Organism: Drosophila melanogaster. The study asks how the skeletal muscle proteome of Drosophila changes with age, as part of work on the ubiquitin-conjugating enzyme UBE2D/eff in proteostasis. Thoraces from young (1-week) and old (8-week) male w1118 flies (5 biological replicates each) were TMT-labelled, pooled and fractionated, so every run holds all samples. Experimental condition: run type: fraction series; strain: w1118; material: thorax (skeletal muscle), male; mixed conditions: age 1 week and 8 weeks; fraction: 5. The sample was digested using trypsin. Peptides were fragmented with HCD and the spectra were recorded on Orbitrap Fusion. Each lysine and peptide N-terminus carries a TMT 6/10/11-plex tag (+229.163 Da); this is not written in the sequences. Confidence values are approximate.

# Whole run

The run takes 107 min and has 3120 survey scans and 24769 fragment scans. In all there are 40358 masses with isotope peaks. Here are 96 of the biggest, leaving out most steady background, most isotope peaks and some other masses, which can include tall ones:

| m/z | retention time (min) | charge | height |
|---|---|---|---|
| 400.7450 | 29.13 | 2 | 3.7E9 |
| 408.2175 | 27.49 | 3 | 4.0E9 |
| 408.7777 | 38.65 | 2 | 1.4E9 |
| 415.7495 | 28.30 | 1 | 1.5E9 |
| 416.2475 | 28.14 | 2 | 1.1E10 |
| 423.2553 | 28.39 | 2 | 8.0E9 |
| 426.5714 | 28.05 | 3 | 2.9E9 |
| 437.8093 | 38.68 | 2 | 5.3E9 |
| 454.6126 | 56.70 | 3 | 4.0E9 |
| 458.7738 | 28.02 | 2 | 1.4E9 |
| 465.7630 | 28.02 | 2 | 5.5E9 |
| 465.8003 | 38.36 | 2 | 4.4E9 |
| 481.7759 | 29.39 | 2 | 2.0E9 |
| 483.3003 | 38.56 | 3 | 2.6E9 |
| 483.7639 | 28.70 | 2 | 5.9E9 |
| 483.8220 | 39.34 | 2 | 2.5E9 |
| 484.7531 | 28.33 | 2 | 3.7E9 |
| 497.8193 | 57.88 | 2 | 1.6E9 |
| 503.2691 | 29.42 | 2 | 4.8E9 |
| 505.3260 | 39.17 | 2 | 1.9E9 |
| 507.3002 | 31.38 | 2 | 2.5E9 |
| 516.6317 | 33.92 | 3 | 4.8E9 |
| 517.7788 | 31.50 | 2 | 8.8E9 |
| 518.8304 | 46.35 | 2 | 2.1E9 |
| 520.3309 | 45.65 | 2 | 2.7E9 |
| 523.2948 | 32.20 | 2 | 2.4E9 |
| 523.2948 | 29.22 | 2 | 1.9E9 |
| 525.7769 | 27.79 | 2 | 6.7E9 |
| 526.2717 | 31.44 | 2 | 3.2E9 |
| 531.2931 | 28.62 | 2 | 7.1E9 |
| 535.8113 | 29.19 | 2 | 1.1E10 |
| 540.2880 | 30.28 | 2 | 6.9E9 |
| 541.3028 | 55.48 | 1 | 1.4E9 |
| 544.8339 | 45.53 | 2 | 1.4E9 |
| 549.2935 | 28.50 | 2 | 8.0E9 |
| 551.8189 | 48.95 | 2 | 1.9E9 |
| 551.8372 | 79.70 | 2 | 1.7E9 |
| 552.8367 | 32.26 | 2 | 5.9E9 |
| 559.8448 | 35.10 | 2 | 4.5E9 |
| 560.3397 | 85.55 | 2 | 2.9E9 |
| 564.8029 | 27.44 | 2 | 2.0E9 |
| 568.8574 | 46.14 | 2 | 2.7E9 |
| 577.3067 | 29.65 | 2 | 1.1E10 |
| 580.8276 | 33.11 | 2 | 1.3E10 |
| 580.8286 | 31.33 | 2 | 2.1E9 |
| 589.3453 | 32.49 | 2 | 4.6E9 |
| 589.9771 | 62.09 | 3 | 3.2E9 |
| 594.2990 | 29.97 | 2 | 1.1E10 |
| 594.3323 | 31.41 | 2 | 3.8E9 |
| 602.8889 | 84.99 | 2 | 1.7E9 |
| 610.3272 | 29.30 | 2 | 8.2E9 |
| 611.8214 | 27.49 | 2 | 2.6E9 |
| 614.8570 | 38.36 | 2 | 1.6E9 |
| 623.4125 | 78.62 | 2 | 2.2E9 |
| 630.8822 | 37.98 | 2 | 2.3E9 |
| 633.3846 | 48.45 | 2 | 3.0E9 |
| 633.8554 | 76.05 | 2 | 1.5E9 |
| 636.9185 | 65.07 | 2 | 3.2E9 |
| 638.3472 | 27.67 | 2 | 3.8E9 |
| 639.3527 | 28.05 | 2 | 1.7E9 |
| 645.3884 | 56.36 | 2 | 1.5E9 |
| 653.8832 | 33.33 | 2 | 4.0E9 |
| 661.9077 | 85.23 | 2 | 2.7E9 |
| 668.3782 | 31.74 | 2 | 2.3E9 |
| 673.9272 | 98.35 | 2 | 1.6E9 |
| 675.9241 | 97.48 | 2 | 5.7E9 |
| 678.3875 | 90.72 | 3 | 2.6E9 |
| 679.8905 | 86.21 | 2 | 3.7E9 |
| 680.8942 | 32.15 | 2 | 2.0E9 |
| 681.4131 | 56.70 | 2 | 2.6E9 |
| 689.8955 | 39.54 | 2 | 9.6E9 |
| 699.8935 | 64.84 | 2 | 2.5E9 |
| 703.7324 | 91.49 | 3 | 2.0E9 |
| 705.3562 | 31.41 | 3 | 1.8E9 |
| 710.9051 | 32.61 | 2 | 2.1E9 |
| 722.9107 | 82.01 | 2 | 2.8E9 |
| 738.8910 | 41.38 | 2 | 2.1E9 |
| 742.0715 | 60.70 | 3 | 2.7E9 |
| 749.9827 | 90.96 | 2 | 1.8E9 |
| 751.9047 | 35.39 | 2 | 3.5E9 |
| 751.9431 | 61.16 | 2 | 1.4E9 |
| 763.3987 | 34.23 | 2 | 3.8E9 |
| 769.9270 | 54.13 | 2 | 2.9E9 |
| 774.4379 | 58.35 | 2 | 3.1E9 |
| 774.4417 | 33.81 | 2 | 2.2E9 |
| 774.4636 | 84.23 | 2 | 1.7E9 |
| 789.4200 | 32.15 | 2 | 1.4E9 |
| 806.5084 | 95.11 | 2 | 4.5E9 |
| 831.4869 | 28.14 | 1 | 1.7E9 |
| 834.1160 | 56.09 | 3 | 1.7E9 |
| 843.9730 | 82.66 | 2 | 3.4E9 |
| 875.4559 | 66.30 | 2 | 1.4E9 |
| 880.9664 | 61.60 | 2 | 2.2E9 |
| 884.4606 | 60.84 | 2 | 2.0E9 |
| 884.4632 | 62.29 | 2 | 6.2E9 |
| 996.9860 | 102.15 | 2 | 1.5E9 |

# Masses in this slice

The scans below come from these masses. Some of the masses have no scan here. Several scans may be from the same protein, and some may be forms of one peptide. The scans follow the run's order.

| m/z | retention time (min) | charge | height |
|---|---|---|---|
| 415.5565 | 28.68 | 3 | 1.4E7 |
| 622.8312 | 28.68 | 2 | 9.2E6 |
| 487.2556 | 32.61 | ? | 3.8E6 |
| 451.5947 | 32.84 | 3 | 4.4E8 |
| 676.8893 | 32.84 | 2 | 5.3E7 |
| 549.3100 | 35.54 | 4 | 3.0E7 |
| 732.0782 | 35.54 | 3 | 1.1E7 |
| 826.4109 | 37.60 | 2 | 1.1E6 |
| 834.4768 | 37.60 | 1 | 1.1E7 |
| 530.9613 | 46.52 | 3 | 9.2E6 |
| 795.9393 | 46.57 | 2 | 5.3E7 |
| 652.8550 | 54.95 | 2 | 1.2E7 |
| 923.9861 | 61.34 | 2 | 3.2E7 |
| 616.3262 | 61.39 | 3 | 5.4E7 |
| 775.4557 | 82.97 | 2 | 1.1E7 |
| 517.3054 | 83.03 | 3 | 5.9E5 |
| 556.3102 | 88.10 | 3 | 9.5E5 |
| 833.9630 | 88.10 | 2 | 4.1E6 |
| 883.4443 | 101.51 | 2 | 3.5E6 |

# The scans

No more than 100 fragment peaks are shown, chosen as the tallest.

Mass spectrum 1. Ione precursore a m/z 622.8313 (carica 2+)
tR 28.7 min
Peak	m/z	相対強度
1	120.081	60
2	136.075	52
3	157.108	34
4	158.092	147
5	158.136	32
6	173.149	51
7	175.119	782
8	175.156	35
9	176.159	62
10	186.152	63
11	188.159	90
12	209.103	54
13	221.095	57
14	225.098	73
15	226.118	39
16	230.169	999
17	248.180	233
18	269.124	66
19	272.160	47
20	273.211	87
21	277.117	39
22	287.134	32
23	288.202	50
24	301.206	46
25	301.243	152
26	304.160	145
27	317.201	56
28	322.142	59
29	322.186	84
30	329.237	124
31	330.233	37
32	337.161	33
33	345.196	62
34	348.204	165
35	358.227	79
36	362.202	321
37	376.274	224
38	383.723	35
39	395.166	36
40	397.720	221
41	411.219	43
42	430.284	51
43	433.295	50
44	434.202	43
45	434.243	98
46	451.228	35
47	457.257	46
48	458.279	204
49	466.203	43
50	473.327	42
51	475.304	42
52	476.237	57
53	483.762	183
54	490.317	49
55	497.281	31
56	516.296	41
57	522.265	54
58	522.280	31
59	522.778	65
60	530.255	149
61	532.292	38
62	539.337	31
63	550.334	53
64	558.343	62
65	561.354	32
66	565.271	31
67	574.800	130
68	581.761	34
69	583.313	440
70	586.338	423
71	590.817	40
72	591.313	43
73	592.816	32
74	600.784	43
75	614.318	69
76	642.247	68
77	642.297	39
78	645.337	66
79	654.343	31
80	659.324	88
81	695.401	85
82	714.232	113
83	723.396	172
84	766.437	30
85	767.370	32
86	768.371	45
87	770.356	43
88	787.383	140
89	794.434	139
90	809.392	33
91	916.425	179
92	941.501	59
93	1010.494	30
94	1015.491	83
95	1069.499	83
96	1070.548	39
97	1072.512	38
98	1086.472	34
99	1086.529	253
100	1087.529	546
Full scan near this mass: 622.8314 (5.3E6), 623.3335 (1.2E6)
Possible identities: {"VEQHAFER": "99%"}
Protein: Cryptochrome-1 (cry, O77059)
Peak assignments: 120.081: imm. F, 157.108: y1-H2O, 158.092: y1-NH3, 175.119: y1, 230.169: tag ion, 287.134: y2-NH3, 301.243: a1, 304.160: y2, 329.237: b1, 337.161: QHA internal, 362.202: b4 2+, 395.166: EQH internal, 397.720: b5 2+, 430.284: a2, 434.202: y3-NH3, 451.228: y3, 458.279: b2, 466.203: EQHA internal, 522.265: y4, 558.343: a3, 586.338: b3, 614.318: prec-NH3 2+, 642.297: y5-NH3, 659.324: y5, 695.401: a4, 723.396: b4, 766.437: a5, 770.356: y6-NH3, 787.383: y6, 794.434: b5, 916.425: y7, 941.501: b6, 1070.548: b7

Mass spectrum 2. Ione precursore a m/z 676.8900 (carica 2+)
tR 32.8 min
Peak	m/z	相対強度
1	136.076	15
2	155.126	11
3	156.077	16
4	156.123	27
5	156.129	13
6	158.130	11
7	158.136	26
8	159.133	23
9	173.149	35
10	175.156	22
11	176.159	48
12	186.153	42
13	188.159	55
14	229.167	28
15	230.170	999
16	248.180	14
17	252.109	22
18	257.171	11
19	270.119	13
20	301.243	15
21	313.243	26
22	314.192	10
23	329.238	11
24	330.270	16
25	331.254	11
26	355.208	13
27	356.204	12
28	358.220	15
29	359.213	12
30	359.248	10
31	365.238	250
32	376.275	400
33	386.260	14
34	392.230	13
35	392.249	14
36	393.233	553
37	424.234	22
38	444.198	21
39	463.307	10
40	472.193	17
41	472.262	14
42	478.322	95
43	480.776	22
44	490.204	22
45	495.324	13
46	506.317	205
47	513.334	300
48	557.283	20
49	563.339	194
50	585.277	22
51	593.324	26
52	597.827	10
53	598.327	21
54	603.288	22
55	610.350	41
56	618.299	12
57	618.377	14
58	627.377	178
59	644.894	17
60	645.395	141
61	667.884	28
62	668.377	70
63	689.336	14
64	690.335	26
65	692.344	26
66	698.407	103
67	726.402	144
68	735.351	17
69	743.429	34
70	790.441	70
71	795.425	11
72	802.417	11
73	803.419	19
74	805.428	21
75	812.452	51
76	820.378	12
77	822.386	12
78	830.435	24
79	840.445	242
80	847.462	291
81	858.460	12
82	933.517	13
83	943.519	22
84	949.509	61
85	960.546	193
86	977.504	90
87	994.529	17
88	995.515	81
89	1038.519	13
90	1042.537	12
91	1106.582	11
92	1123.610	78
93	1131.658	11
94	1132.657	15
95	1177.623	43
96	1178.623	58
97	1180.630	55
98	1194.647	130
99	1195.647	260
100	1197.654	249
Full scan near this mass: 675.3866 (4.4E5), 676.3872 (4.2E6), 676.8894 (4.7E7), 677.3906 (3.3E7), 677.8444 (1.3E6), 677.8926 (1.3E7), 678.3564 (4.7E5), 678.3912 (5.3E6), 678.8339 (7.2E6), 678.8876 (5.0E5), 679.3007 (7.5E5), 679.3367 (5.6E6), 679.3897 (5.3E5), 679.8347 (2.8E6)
Possible identities: {"YIGYNHK": "99%"}
Protein: BcDNA.GH08860 (Tps1, Q9Y119)
Peak assignments: 136.076: imm. Y, 230.170: tag ion, 252.109: NH internal, 359.248: y1-NH3, 365.238: a1, 376.275: y1, 393.233: b1, 424.234: y5 2+, 472.193: GYNH internal, 472.262: y6-NH3 2+, 478.322: a2, 480.776: y6 2+, 495.324: y2-H2O, 506.317: b2, 513.334: y2, 563.339: b3, 610.350: y3-NH3, 627.377: y3, 667.884: prec-H2O 2+, 668.377: prec-NH3 2+, 698.407: a4, 726.402: b4, 790.441: y4, 812.452: a5, 830.435: y5-NH3, 840.445: b5, 847.462: y5, 943.519: y6-NH3, 949.509: a6, 960.546: y6, 977.504: b6

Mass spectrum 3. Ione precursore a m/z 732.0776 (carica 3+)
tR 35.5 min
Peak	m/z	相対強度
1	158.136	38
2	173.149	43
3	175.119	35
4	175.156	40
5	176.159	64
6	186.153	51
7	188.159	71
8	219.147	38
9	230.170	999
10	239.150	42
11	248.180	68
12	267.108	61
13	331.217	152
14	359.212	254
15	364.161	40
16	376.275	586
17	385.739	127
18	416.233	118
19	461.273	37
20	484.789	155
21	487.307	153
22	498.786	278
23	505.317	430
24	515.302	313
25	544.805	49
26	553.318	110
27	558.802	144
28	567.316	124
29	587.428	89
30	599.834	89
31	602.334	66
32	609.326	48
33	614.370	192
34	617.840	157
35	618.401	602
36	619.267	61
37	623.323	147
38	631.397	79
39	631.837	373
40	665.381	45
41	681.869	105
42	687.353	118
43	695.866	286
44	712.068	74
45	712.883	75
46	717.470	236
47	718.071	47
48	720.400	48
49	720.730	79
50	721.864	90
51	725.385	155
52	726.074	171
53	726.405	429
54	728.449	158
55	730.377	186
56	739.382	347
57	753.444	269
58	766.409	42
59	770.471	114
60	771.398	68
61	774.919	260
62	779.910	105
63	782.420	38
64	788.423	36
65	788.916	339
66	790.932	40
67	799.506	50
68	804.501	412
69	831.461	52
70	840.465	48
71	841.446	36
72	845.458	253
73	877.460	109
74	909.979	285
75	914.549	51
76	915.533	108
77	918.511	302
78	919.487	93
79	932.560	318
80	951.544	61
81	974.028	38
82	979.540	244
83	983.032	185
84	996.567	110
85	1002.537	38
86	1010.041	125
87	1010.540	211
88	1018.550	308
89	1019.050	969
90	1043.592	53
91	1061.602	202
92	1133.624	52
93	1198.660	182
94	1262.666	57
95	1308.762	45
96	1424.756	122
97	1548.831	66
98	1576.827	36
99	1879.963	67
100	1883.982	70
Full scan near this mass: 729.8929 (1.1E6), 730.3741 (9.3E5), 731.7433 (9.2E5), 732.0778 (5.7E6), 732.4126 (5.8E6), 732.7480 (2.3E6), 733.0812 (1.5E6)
Possible identities: {"EGVVRPEHEQSVLEK": "99%"}
Protein: Probable cytochrome P450 12a5, mitochondrial (Cyp12a5, Q9VE01)
Peak assignments: 230.170: tag ion, 267.108: EH internal, 331.217: a1, 359.212: b1, 364.161: PEH internal, 376.275: y1, 385.739: b5 2+, 416.233: b2, 487.307: a3, 498.786: b7 2+, 505.317: y2, 515.302: b3, 558.802: b8-NH3 2+, 567.316: b8 2+, 599.834: y8 2+, 614.370: b4, 618.401: y3, 623.323: b9-NH3 2+, 631.837: b9 2+, 687.353: b10-NH3 2+, 695.866: b10 2+, 712.883: y10 2+, 717.470: y4, 726.074: prec-H2O 3+, 726.405: prec-NH3 3+, 730.377: b11-H2O 2+, 739.382: b11 2+, 753.444: b5-NH3, 770.471: b5, 779.910: b12-H2O 2+, 782.420: y11-NH3 2+, 788.916: b12 2+, 790.932: y11 2+, 804.501: y5, 831.461: y12-H2O 2+, 840.465: y12 2+, 845.458: b13 2+, 909.979: b14 2+, 914.549: y6-H2O, 915.533: y6-NH3, 918.511: y14 2+, 932.560: y6, 979.540: b7-NH3, 996.567: b7, 1043.592: y7-H2O, 1061.602: y7, 1133.624: b8, 1198.660: y8, 1262.666: b9, 1424.756: y10, 1548.831: a12, 1576.827: b12

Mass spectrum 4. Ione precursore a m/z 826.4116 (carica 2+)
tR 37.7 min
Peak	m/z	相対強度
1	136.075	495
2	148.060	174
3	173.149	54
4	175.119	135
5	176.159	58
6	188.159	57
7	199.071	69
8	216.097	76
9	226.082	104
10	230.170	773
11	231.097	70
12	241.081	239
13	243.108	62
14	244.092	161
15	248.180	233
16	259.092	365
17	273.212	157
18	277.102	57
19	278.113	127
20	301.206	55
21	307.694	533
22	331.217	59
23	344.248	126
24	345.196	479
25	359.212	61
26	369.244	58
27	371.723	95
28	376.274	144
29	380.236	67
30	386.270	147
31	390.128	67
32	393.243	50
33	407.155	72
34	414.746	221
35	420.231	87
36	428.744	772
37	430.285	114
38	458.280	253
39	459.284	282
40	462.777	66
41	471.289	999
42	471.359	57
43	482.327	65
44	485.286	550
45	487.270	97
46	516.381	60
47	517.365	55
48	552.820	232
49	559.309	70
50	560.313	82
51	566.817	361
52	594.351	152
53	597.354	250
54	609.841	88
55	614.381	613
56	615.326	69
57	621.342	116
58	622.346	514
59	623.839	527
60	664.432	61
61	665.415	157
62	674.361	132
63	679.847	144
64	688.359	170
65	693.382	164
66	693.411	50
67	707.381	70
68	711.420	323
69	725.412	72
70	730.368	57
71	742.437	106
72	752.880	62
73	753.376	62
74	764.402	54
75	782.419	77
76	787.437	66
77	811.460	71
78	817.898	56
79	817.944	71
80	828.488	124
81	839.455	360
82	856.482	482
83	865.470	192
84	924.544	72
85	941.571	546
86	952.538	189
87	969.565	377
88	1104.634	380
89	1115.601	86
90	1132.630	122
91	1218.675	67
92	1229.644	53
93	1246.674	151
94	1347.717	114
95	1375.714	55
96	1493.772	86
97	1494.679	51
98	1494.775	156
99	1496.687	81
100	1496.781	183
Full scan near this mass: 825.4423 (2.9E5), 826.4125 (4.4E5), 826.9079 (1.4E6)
Possible identities: {"RLDQNLYNEEE": "95%"}
Protein: Microtubule-associated protein (tau, A0A6H2EDU2)
Peak assignments: 136.075: imm. Y, 148.060: y1, 230.170: tag ion, 259.092: y2-H2O, 277.102: y2, 386.270: b1, 407.155: YNE internal, 420.231: b5-NH3 2+, 428.744: b5 2+, 471.359: a2, 482.327: b2-NH3, 485.286: b6 2+, 566.817: b7 2+, 597.354: b3-NH3, 614.381: b3, 615.326: b8-NH3 2+, 623.839: b8 2+, 679.847: b9-NH3 2+, 688.359: b9 2+, 725.412: b4-NH3, 742.437: b4, 752.880: b10 2+, 753.376: b10 2+ isotope, 817.898: prec-NH3 2+, 828.488: a5, 839.455: b5-NH3, 856.482: b5, 941.571: a6, 952.538: b6-NH3, 969.565: b6, 1104.634: a7, 1115.601: b7-NH3, 1132.630: b7, 1218.675: a8, 1229.644: b8-NH3, 1246.674: b8, 1347.717: a9, 1375.714: b9

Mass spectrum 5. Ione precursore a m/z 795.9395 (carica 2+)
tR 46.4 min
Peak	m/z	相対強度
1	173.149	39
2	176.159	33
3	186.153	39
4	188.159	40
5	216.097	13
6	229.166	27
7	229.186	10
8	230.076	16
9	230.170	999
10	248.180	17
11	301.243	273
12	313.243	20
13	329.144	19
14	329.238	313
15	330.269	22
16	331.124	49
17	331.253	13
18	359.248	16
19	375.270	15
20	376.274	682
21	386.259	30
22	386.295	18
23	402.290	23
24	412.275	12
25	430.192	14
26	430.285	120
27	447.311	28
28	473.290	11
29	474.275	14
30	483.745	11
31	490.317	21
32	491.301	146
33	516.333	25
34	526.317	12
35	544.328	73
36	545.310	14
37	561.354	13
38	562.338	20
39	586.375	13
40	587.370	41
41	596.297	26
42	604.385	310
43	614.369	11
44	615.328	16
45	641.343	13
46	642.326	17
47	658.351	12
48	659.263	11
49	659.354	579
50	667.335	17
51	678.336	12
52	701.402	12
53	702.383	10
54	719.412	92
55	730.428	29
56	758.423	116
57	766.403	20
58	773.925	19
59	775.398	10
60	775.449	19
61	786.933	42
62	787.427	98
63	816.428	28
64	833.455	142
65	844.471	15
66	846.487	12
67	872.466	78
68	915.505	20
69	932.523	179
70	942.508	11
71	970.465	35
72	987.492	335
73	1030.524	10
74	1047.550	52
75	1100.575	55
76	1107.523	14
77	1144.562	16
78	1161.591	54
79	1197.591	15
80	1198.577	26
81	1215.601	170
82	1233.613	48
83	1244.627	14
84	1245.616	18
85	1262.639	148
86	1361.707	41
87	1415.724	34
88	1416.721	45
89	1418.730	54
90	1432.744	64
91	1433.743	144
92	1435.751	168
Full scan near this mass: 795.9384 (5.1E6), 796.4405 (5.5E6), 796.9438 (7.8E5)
Possible identities: {"VTNDVNDLDK": "99%"}
Protein: Unextended protein (uex, A0A0B7P9G0)
Peak assignments: 216.097: TN internal, 230.076: ND internal, 230.170: tag ion, 301.243: a1, 329.144: NDV internal, 329.238: b1, 331.124: TND internal, 359.248: y1-NH3, 376.274: y1, 402.290: a2, 412.275: b2-H2O, 430.192: TNDV internal, 430.285: b2, 473.290: y2-H2O, 474.275: y2-NH3, 491.301: y2, 516.333: a3, 526.317: b3-H2O, 544.328: b3, 586.375: y3-H2O, 604.385: y3, 641.343: b4-H2O, 642.326: b4-NH3, 659.354: b4, 701.402: y4-H2O, 702.383: y4-NH3, 719.412: y4, 730.428: a5, 758.423: b5, 786.933: prec-H2O 2+, 787.427: prec-NH3 2+, 816.428: y5-NH3, 833.455: y5, 844.471: a6, 872.466: b6, 915.505: y6-NH3, 932.523: y6, 970.465: b7-NH3, 987.492: b7, 1030.524: y7-NH3, 1047.550: y7, 1100.575: b8, 1144.562: y8-NH3, 1161.591: y8, 1197.591: b9-H2O, 1198.577: b9-NH3, 1215.601: b9, 1244.627: y9-H2O, 1245.616: y9-NH3, 1262.639: y9

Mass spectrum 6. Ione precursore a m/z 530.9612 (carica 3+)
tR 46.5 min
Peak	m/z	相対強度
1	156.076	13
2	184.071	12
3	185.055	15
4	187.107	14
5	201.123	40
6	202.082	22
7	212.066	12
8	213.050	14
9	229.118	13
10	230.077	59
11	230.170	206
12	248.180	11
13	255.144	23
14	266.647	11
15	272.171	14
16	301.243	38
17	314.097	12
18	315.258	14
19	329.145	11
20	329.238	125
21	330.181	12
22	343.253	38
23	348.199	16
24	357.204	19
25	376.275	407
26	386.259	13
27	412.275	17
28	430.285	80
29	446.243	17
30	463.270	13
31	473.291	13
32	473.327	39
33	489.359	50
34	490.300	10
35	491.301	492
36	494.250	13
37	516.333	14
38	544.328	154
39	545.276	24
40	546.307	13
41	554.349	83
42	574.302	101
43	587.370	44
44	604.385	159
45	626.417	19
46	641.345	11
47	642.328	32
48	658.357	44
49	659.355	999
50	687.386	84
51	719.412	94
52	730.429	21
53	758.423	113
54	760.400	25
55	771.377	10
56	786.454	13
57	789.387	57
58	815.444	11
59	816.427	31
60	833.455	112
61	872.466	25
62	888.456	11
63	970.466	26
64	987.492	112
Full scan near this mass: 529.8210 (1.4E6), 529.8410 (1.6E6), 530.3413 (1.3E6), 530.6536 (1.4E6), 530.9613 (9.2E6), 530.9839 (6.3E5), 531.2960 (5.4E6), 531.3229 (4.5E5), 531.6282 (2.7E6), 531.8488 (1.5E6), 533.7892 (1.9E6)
The same neutral mass as scan 5, at another charge and at about the same time. Shared peaks include that scan's b5, b6, b7, y1, y2, y3, y4 and y5.
Possible identities: {"VTNDVNDLDK": "99%"}
Protein: Unextended protein (uex, A0A0B7P9G0)
Peak assignments: 201.123: DL-CO internal, 202.082: ND-CO internal, 229.118: DL internal, 230.077: ND internal, 230.170: tag ion, 301.243: a1, 329.145: NDV internal, 329.238: b1, 376.275: y1, 412.275: b2-H2O, 430.285: b2, 473.291: y2-H2O, 491.301: y2, 516.333: a3, 544.328: b3, 604.385: y3, 641.345: b4-H2O, 642.328: b4-NH3, 659.355: b4, 719.412: y4, 730.429: a5, 758.423: b5, 815.444: y5-H2O, 816.427: y5-NH3, 833.455: y5, 872.466: b6, 970.466: b7-NH3, 987.492: b7

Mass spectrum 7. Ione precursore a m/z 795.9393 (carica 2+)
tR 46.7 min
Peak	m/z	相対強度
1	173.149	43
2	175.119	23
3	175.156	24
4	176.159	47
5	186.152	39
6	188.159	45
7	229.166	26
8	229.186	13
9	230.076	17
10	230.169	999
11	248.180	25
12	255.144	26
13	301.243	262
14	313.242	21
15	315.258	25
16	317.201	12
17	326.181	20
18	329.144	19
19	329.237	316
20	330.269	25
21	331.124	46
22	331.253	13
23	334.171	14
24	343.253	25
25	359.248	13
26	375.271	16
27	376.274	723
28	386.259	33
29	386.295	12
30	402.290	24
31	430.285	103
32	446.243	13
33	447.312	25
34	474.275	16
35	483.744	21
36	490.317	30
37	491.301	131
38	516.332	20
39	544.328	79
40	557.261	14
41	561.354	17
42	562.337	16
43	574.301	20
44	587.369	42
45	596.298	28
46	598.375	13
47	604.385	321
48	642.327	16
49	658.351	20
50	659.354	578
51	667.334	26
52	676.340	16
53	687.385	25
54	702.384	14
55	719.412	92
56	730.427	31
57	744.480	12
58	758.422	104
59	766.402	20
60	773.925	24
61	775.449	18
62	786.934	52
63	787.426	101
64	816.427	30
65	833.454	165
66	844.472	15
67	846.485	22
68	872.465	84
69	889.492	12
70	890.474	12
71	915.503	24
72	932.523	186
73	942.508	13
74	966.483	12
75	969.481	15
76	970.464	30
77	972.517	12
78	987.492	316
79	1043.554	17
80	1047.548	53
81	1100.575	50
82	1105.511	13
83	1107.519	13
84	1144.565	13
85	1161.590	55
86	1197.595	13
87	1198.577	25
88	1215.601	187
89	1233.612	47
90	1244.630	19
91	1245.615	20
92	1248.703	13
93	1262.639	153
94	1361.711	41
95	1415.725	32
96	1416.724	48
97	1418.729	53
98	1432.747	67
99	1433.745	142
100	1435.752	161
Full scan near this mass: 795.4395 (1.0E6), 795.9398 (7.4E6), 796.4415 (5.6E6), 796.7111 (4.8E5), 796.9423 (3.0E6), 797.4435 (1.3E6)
Same precursor as scan 5 and at about the same time. Shared peaks include scan 5's y2, y3, y4, y5, y6, y7, y8 and y9.
Possible identities: {"VTNDVNDLDK": "99%"}
Protein: Unextended protein (uex, A0A0B7P9G0)
Peak assignments: 230.076: ND internal, 230.169: tag ion, 301.243: a1, 329.144: NDV internal, 329.237: b1, 331.124: TND internal, 359.248: y1-NH3, 376.274: y1, 402.290: a2, 430.285: b2, 474.275: y2-NH3, 491.301: y2, 516.332: a3, 544.328: b3, 604.385: y3, 642.327: b4-NH3, 659.354: b4, 702.384: y4-NH3, 719.412: y4, 730.427: a5, 758.422: b5, 786.934: prec-H2O 2+, 787.426: prec-NH3 2+, 816.427: y5-NH3, 833.454: y5, 844.472: a6, 872.465: b6, 915.503: y6-NH3, 932.523: y6, 969.481: b7-H2O, 970.464: b7-NH3, 987.492: b7, 1047.548: y7, 1100.575: b8, 1144.565: y8-NH3, 1161.590: y8, 1197.595: b9-H2O, 1198.577: b9-NH3, 1215.601: b9, 1244.630: y9-H2O, 1245.615: y9-NH3, 1262.639: y9

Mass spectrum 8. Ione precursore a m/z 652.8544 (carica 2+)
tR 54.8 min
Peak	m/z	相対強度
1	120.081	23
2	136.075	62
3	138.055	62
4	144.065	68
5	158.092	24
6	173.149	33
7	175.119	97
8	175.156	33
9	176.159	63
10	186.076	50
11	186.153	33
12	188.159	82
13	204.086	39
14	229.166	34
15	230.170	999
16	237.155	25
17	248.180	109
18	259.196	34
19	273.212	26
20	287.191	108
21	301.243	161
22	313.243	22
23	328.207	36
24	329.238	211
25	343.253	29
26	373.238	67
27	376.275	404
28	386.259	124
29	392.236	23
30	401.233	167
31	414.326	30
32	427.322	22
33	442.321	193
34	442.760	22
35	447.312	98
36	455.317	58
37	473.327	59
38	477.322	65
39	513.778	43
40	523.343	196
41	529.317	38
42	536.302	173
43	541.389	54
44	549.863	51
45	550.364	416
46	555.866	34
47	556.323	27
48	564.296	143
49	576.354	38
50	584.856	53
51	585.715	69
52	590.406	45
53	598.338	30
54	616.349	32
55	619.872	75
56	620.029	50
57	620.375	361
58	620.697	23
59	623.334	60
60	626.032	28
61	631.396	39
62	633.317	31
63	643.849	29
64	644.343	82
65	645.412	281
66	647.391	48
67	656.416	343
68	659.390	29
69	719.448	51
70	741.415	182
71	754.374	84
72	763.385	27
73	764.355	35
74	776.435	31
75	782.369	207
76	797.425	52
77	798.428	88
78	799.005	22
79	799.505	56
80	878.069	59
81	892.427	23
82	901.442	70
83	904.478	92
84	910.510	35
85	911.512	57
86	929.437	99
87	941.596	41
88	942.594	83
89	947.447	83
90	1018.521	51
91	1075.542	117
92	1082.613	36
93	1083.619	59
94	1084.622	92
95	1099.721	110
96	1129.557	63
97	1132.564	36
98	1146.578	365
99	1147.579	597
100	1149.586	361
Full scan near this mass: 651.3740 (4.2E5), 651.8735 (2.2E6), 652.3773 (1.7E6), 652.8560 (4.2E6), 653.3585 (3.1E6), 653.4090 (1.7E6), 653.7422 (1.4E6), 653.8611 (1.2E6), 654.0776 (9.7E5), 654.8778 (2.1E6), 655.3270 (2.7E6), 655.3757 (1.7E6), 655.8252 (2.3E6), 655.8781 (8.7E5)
Possible identities: {"GNYSMFK": "65%"}
Protein: ATP-binding cassette sub-family F member 1 (Dmel\CG1703, Q9VYW4), if the peptide is right
Peak assignments: 120.081: imm. F, 136.075: imm. Y, 230.170: tag ion, 259.196: a1, 287.191: b1, 373.238: a2, 376.275: y1, 401.233: b2, 523.343: y2, 536.302: a3, 564.296: b3, 633.317: b4-H2O, 643.849: prec-H2O 2+, 644.343: prec-NH3 2+, 741.415: y4, 754.374: a5, 764.355: b5-H2O, 782.369: b5, 901.442: a6, 904.478: y5, 929.437: b6, 1018.521: y6

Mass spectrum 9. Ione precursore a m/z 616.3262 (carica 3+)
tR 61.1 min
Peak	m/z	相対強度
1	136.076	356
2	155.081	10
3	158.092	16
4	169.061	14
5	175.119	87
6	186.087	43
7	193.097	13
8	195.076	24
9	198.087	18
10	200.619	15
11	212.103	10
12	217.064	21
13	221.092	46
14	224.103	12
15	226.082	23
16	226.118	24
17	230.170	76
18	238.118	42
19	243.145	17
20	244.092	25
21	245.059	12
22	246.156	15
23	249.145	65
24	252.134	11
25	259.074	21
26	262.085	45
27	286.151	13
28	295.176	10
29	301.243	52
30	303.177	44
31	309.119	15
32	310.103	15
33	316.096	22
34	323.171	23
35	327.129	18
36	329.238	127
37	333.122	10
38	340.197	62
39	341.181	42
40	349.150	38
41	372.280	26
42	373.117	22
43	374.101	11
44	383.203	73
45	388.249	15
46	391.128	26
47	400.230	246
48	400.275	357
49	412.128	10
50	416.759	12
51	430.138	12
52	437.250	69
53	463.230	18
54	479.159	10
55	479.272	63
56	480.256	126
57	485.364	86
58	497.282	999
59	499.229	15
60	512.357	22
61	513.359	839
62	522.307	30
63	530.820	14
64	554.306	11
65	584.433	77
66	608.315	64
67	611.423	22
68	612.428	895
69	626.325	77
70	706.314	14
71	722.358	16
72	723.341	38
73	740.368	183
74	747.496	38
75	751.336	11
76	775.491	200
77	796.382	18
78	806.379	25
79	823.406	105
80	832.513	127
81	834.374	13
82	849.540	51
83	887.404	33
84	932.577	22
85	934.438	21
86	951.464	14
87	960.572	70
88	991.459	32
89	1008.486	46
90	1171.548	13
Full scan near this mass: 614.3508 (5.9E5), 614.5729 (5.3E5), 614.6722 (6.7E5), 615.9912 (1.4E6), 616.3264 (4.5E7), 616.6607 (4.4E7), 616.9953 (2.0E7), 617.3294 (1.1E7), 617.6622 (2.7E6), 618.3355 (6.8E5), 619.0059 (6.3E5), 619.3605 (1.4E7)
Possible identities: {"VALVYGQM[+15.9949]NEPPGAR": "99%"}
Protein: ATP synthase subunit beta, mitochondrial (ATPsynbeta, Q05825)
Peak assignments: 136.076: imm. Y, 155.081: PG internal, 158.092: y1-NH3, 175.119: y1, 186.087: GQ internal, 193.097: YG-CO internal, 200.619: y4 2+, 221.092: YG internal, 226.082: NE-H2O internal, 226.118: PGA internal, 230.170: tag ion, 244.092: NE internal, 246.156: y2, 249.145: y5 2+, 252.134: PPG internal, 262.085: M[+15.9949]N internal, 286.151: y3-NH3, 301.243: a1, 303.177: y3, 323.171: PPGA internal, 329.238: b1, 333.122: GQM[+15.9949] internal, 349.150: YGQ internal, 372.280: a2, 373.117: M[+15.9949]NE-H2O internal, 383.203: y4-NH3, 391.128: M[+15.9949]NE internal, 400.230: y4, 400.275: b2, 480.256: y5-NH3, 485.364: a3, 497.282: y5, 499.229: y9-H2O 2+, 513.359: b3, 584.433: a4, 608.315: y6-H2O, 612.428: b4, 626.325: y6, 722.358: y7-H2O, 723.341: y7-NH3, 740.368: y7, 747.496: a5, 775.491: b5, 823.406: y8-CH4SO, 832.513: b6, 887.404: y8, 932.577: a7, 951.464: y9-CH4SO, 960.572: b7, 1008.486: y10-CH4SO, 1171.548: y11-CH4SO

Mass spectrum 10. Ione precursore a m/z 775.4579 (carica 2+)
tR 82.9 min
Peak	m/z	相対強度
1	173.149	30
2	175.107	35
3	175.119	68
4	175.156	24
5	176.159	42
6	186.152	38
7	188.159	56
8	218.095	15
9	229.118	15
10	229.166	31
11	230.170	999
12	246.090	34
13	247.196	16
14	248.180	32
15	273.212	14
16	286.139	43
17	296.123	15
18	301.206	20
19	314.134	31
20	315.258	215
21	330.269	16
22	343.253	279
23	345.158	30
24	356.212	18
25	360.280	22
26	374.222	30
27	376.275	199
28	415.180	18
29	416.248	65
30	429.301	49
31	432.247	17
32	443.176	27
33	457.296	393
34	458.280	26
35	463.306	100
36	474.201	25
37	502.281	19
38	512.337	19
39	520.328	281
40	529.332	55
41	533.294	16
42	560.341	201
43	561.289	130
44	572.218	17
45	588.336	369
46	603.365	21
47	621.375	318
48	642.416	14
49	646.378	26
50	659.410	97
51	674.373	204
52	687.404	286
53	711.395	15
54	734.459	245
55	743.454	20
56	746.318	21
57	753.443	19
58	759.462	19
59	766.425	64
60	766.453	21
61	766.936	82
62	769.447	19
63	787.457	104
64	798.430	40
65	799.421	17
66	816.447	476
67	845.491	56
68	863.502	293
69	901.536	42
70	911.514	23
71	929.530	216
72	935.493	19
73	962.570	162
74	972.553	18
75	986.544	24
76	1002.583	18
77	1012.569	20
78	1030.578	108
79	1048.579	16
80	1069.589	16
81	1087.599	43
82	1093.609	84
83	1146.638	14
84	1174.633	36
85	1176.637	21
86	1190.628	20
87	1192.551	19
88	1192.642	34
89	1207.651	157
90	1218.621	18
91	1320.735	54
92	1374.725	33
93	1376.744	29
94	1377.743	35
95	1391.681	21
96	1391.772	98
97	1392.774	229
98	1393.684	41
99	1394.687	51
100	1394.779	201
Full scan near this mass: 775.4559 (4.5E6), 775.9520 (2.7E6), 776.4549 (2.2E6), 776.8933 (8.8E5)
Possible identities: {"LNMVELTGSK": "90%"}
Protein: Xylulose kinase (Dmel\CG3534, Q9VEQ0)
Peak assignments: 218.095: NM-CO internal, 229.118: VE internal, 230.170: tag ion, 246.090: NM internal, 315.258: a1, 343.253: b1, 345.158: NMV internal, 376.275: y1, 429.301: a2, 457.296: b2, 463.306: y2, 474.201: NMVE internal, 520.328: y3, 560.341: a3, 588.336: b3, 603.365: y4-H2O, 621.375: y4, 659.410: a4, 687.404: b4, 734.459: y5, 766.453: prec-H2O 2+, 766.936: prec-NH3 2+, 798.430: b5-H2O, 799.421: b5-NH3, 816.447: b5, 845.491: y6-H2O, 863.502: y6, 901.536: a6, 911.514: b6-H2O, 929.530: b6, 962.570: y7, 1002.583: a7, 1012.569: b7-H2O, 1030.578: b7, 1069.589: b8-H2O, 1087.599: b8, 1093.609: y8, 1146.638: a9, 1174.633: b9, 1190.628: y9-NH3, 1207.651: y9

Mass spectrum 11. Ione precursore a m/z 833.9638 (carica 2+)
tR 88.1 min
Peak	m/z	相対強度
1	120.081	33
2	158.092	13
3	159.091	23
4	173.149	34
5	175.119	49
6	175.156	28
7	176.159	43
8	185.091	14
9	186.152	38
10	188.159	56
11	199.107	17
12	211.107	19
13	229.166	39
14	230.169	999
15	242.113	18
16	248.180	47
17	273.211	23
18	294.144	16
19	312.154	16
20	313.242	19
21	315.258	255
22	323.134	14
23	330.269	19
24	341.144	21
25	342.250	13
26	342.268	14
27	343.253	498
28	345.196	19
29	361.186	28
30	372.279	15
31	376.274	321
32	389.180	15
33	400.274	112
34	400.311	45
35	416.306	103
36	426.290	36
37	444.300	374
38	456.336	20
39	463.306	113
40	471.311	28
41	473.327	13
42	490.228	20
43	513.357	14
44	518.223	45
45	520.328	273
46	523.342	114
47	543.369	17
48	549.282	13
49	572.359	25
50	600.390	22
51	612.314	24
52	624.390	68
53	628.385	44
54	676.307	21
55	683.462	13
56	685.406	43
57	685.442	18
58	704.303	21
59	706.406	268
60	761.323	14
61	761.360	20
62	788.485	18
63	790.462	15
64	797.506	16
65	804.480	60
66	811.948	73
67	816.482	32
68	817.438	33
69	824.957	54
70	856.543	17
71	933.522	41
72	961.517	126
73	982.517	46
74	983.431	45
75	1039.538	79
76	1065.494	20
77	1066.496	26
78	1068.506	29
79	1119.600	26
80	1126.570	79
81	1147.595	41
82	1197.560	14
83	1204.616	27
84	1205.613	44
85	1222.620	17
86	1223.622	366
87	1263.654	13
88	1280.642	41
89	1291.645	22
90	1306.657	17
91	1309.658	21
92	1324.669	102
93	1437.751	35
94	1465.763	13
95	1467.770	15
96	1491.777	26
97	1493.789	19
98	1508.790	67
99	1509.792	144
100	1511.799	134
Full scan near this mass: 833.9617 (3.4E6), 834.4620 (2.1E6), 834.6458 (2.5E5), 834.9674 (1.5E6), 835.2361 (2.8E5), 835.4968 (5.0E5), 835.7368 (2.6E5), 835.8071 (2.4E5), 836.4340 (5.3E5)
Possible identities: {"LTPSGFEWGSK": "99%"}
Protein: Pre-mRNA-processing-splicing factor 8 (Prp8, A1Z8U0)
Peak assignments: 120.081: imm. F, 159.091: imm. W, 185.091: PS internal, 199.107: TP internal, 230.169: tag ion, 242.113: PSG internal, 315.258: a1, 343.253: b1, 376.274: y1, 389.180: PSGF internal, 416.306: a2, 426.290: b2-H2O, 444.300: b2, 463.306: y2, 513.357: a3, 518.223: PSGFE internal, 520.328: y3, 523.342: b3-H2O, 600.390: a4, 612.314: y9 2+, 628.385: b4, 685.406: b5, 704.303: PSGFEW internal, 706.406: y4, 817.438: y5-H2O, 824.957: prec-H2O 2+, 933.522: a7, 961.517: b7, 982.517: y6, 1039.538: y7, 1119.600: a8, 1126.570: y8, 1147.595: b8, 1204.616: b9, 1205.613: y9-H2O, 1223.622: y9, 1263.654: a10, 1291.645: b10, 1306.657: y10-H2O, 1324.669: y10

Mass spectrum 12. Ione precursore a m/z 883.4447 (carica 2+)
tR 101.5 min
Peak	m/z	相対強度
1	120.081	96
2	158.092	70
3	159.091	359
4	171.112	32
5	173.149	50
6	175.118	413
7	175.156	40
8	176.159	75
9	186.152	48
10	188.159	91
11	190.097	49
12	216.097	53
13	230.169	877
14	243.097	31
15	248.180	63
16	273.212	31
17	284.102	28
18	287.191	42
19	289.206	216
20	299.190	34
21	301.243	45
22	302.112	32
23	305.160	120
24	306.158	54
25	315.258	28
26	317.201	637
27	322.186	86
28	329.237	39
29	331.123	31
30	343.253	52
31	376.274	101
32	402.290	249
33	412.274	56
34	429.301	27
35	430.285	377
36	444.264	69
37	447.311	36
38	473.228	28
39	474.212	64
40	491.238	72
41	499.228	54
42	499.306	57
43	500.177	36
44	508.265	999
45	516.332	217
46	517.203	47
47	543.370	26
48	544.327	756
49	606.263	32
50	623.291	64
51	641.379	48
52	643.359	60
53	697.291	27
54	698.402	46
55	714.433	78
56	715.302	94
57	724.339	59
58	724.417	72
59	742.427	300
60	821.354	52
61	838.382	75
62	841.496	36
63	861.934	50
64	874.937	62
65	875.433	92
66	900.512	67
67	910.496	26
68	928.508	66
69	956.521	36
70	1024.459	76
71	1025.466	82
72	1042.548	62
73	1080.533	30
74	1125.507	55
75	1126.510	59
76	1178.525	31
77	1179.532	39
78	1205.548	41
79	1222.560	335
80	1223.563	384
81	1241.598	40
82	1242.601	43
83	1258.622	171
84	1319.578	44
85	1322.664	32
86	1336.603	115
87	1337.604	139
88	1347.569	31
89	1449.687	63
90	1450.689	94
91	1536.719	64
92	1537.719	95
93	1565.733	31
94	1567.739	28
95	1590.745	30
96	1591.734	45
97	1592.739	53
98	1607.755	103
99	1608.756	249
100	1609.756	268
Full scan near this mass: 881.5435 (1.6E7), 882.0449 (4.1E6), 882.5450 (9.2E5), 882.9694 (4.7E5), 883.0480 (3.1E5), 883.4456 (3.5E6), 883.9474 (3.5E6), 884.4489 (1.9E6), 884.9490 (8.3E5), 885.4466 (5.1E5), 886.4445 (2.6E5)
Possible identities: {"SLNPTWNTDWFR": "99%"}
Protein: Uncharacterized protein, isoform C (Dmel\CG6454, Q8IMW9)
Peak assignments: 120.081: imm. F, 158.092: y1-NH3, 159.091: imm. W, 175.118: y1, 216.097: NT internal, 230.169: tag ion, 289.206: a1, 302.112: DW internal, 305.160: y2-NH3, 317.201: b1, 322.186: y2, 331.123: NTD internal, 402.290: a2, 412.274: b2-H2O, 430.285: b2, 491.238: y3-NH3, 499.228: NPTW internal, 508.265: y3, 516.332: a3, 517.203: WNTD internal, 544.327: b3, 606.263: y4-NH3, 623.291: y4, 641.379: b4, 714.433: a5, 715.302: PTWNTD internal, 724.339: y5, 724.417: b5-H2O, 742.427: b5, 821.354: y6-NH3, 838.382: y6, 874.937: prec-NH3 2+, 875.433: prec-NH3 2+ isotope, 900.512: a6, 910.496: b6-H2O, 928.508: b6, 1024.459: y7, 1025.466: y7 isotope, 1042.548: b7, 1125.507: y8, 1126.510: y8 isotope, 1222.560: y9, 1223.563: y9 isotope, 1241.598: b9-NH3, 1242.601: b9-NH3 isotope, 1258.622: b9, 1319.578: y10-NH3, 1336.603: y10, 1337.604: y10 isotope, 1449.687: y11, 1450.689: y11 isotope

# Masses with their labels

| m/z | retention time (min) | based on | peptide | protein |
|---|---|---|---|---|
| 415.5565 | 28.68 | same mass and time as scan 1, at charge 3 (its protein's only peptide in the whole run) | VEQHAFER | cry (rests on one peptide) |
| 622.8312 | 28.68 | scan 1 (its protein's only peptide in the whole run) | VEQHAFER | cry (rests on one peptide) |
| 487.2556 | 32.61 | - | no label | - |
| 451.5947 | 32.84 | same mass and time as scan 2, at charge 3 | YIGYNHK | Tps1 |
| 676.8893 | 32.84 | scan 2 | YIGYNHK | Tps1 |
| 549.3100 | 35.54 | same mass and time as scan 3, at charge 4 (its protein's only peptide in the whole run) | EGVVRPEHEQSVLEK | Cyp12a5 (rests on one peptide) |
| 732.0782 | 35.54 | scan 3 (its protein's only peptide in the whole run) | EGVVRPEHEQSVLEK | Cyp12a5 (rests on one peptide) |
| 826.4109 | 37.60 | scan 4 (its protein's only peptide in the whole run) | RLDQNLYNEEE | tau (rests on one peptide) |
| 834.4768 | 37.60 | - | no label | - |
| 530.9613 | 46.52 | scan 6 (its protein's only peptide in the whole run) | VTNDVNDLDK | uex (rests on one peptide) |
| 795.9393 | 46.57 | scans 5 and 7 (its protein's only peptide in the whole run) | VTNDVNDLDK | uex (rests on one peptide) |
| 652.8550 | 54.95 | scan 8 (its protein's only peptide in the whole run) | GNYSMFK (uncertain) | ATP-binding cassette sub-family F member 1 (Q9VYW4), if the peptide is right (rests on one peptide) |
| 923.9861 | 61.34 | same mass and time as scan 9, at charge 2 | VALVYGQM[+15.9949]NEPPGAR | ATPsynbeta |
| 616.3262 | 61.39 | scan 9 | VALVYGQM[+15.9949]NEPPGAR | ATPsynbeta |
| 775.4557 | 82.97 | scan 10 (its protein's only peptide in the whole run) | LNMVELTGSK | Xylulose kinase (Q9VEQ0) (rests on one peptide) |
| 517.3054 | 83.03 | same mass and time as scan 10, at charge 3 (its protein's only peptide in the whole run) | LNMVELTGSK | Xylulose kinase (Q9VEQ0) (rests on one peptide) |
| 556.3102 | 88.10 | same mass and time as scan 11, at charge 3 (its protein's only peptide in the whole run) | LTPSGFEWGSK | Prp8 (rests on one peptide) |
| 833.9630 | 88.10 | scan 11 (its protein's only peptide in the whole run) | LTPSGFEWGSK | Prp8 (rests on one peptide) |
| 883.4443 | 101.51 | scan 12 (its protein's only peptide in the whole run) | SLNPTWNTDWFR | Uncharacterized protein, isoform C (Q8IMW9) (rests on one peptide) |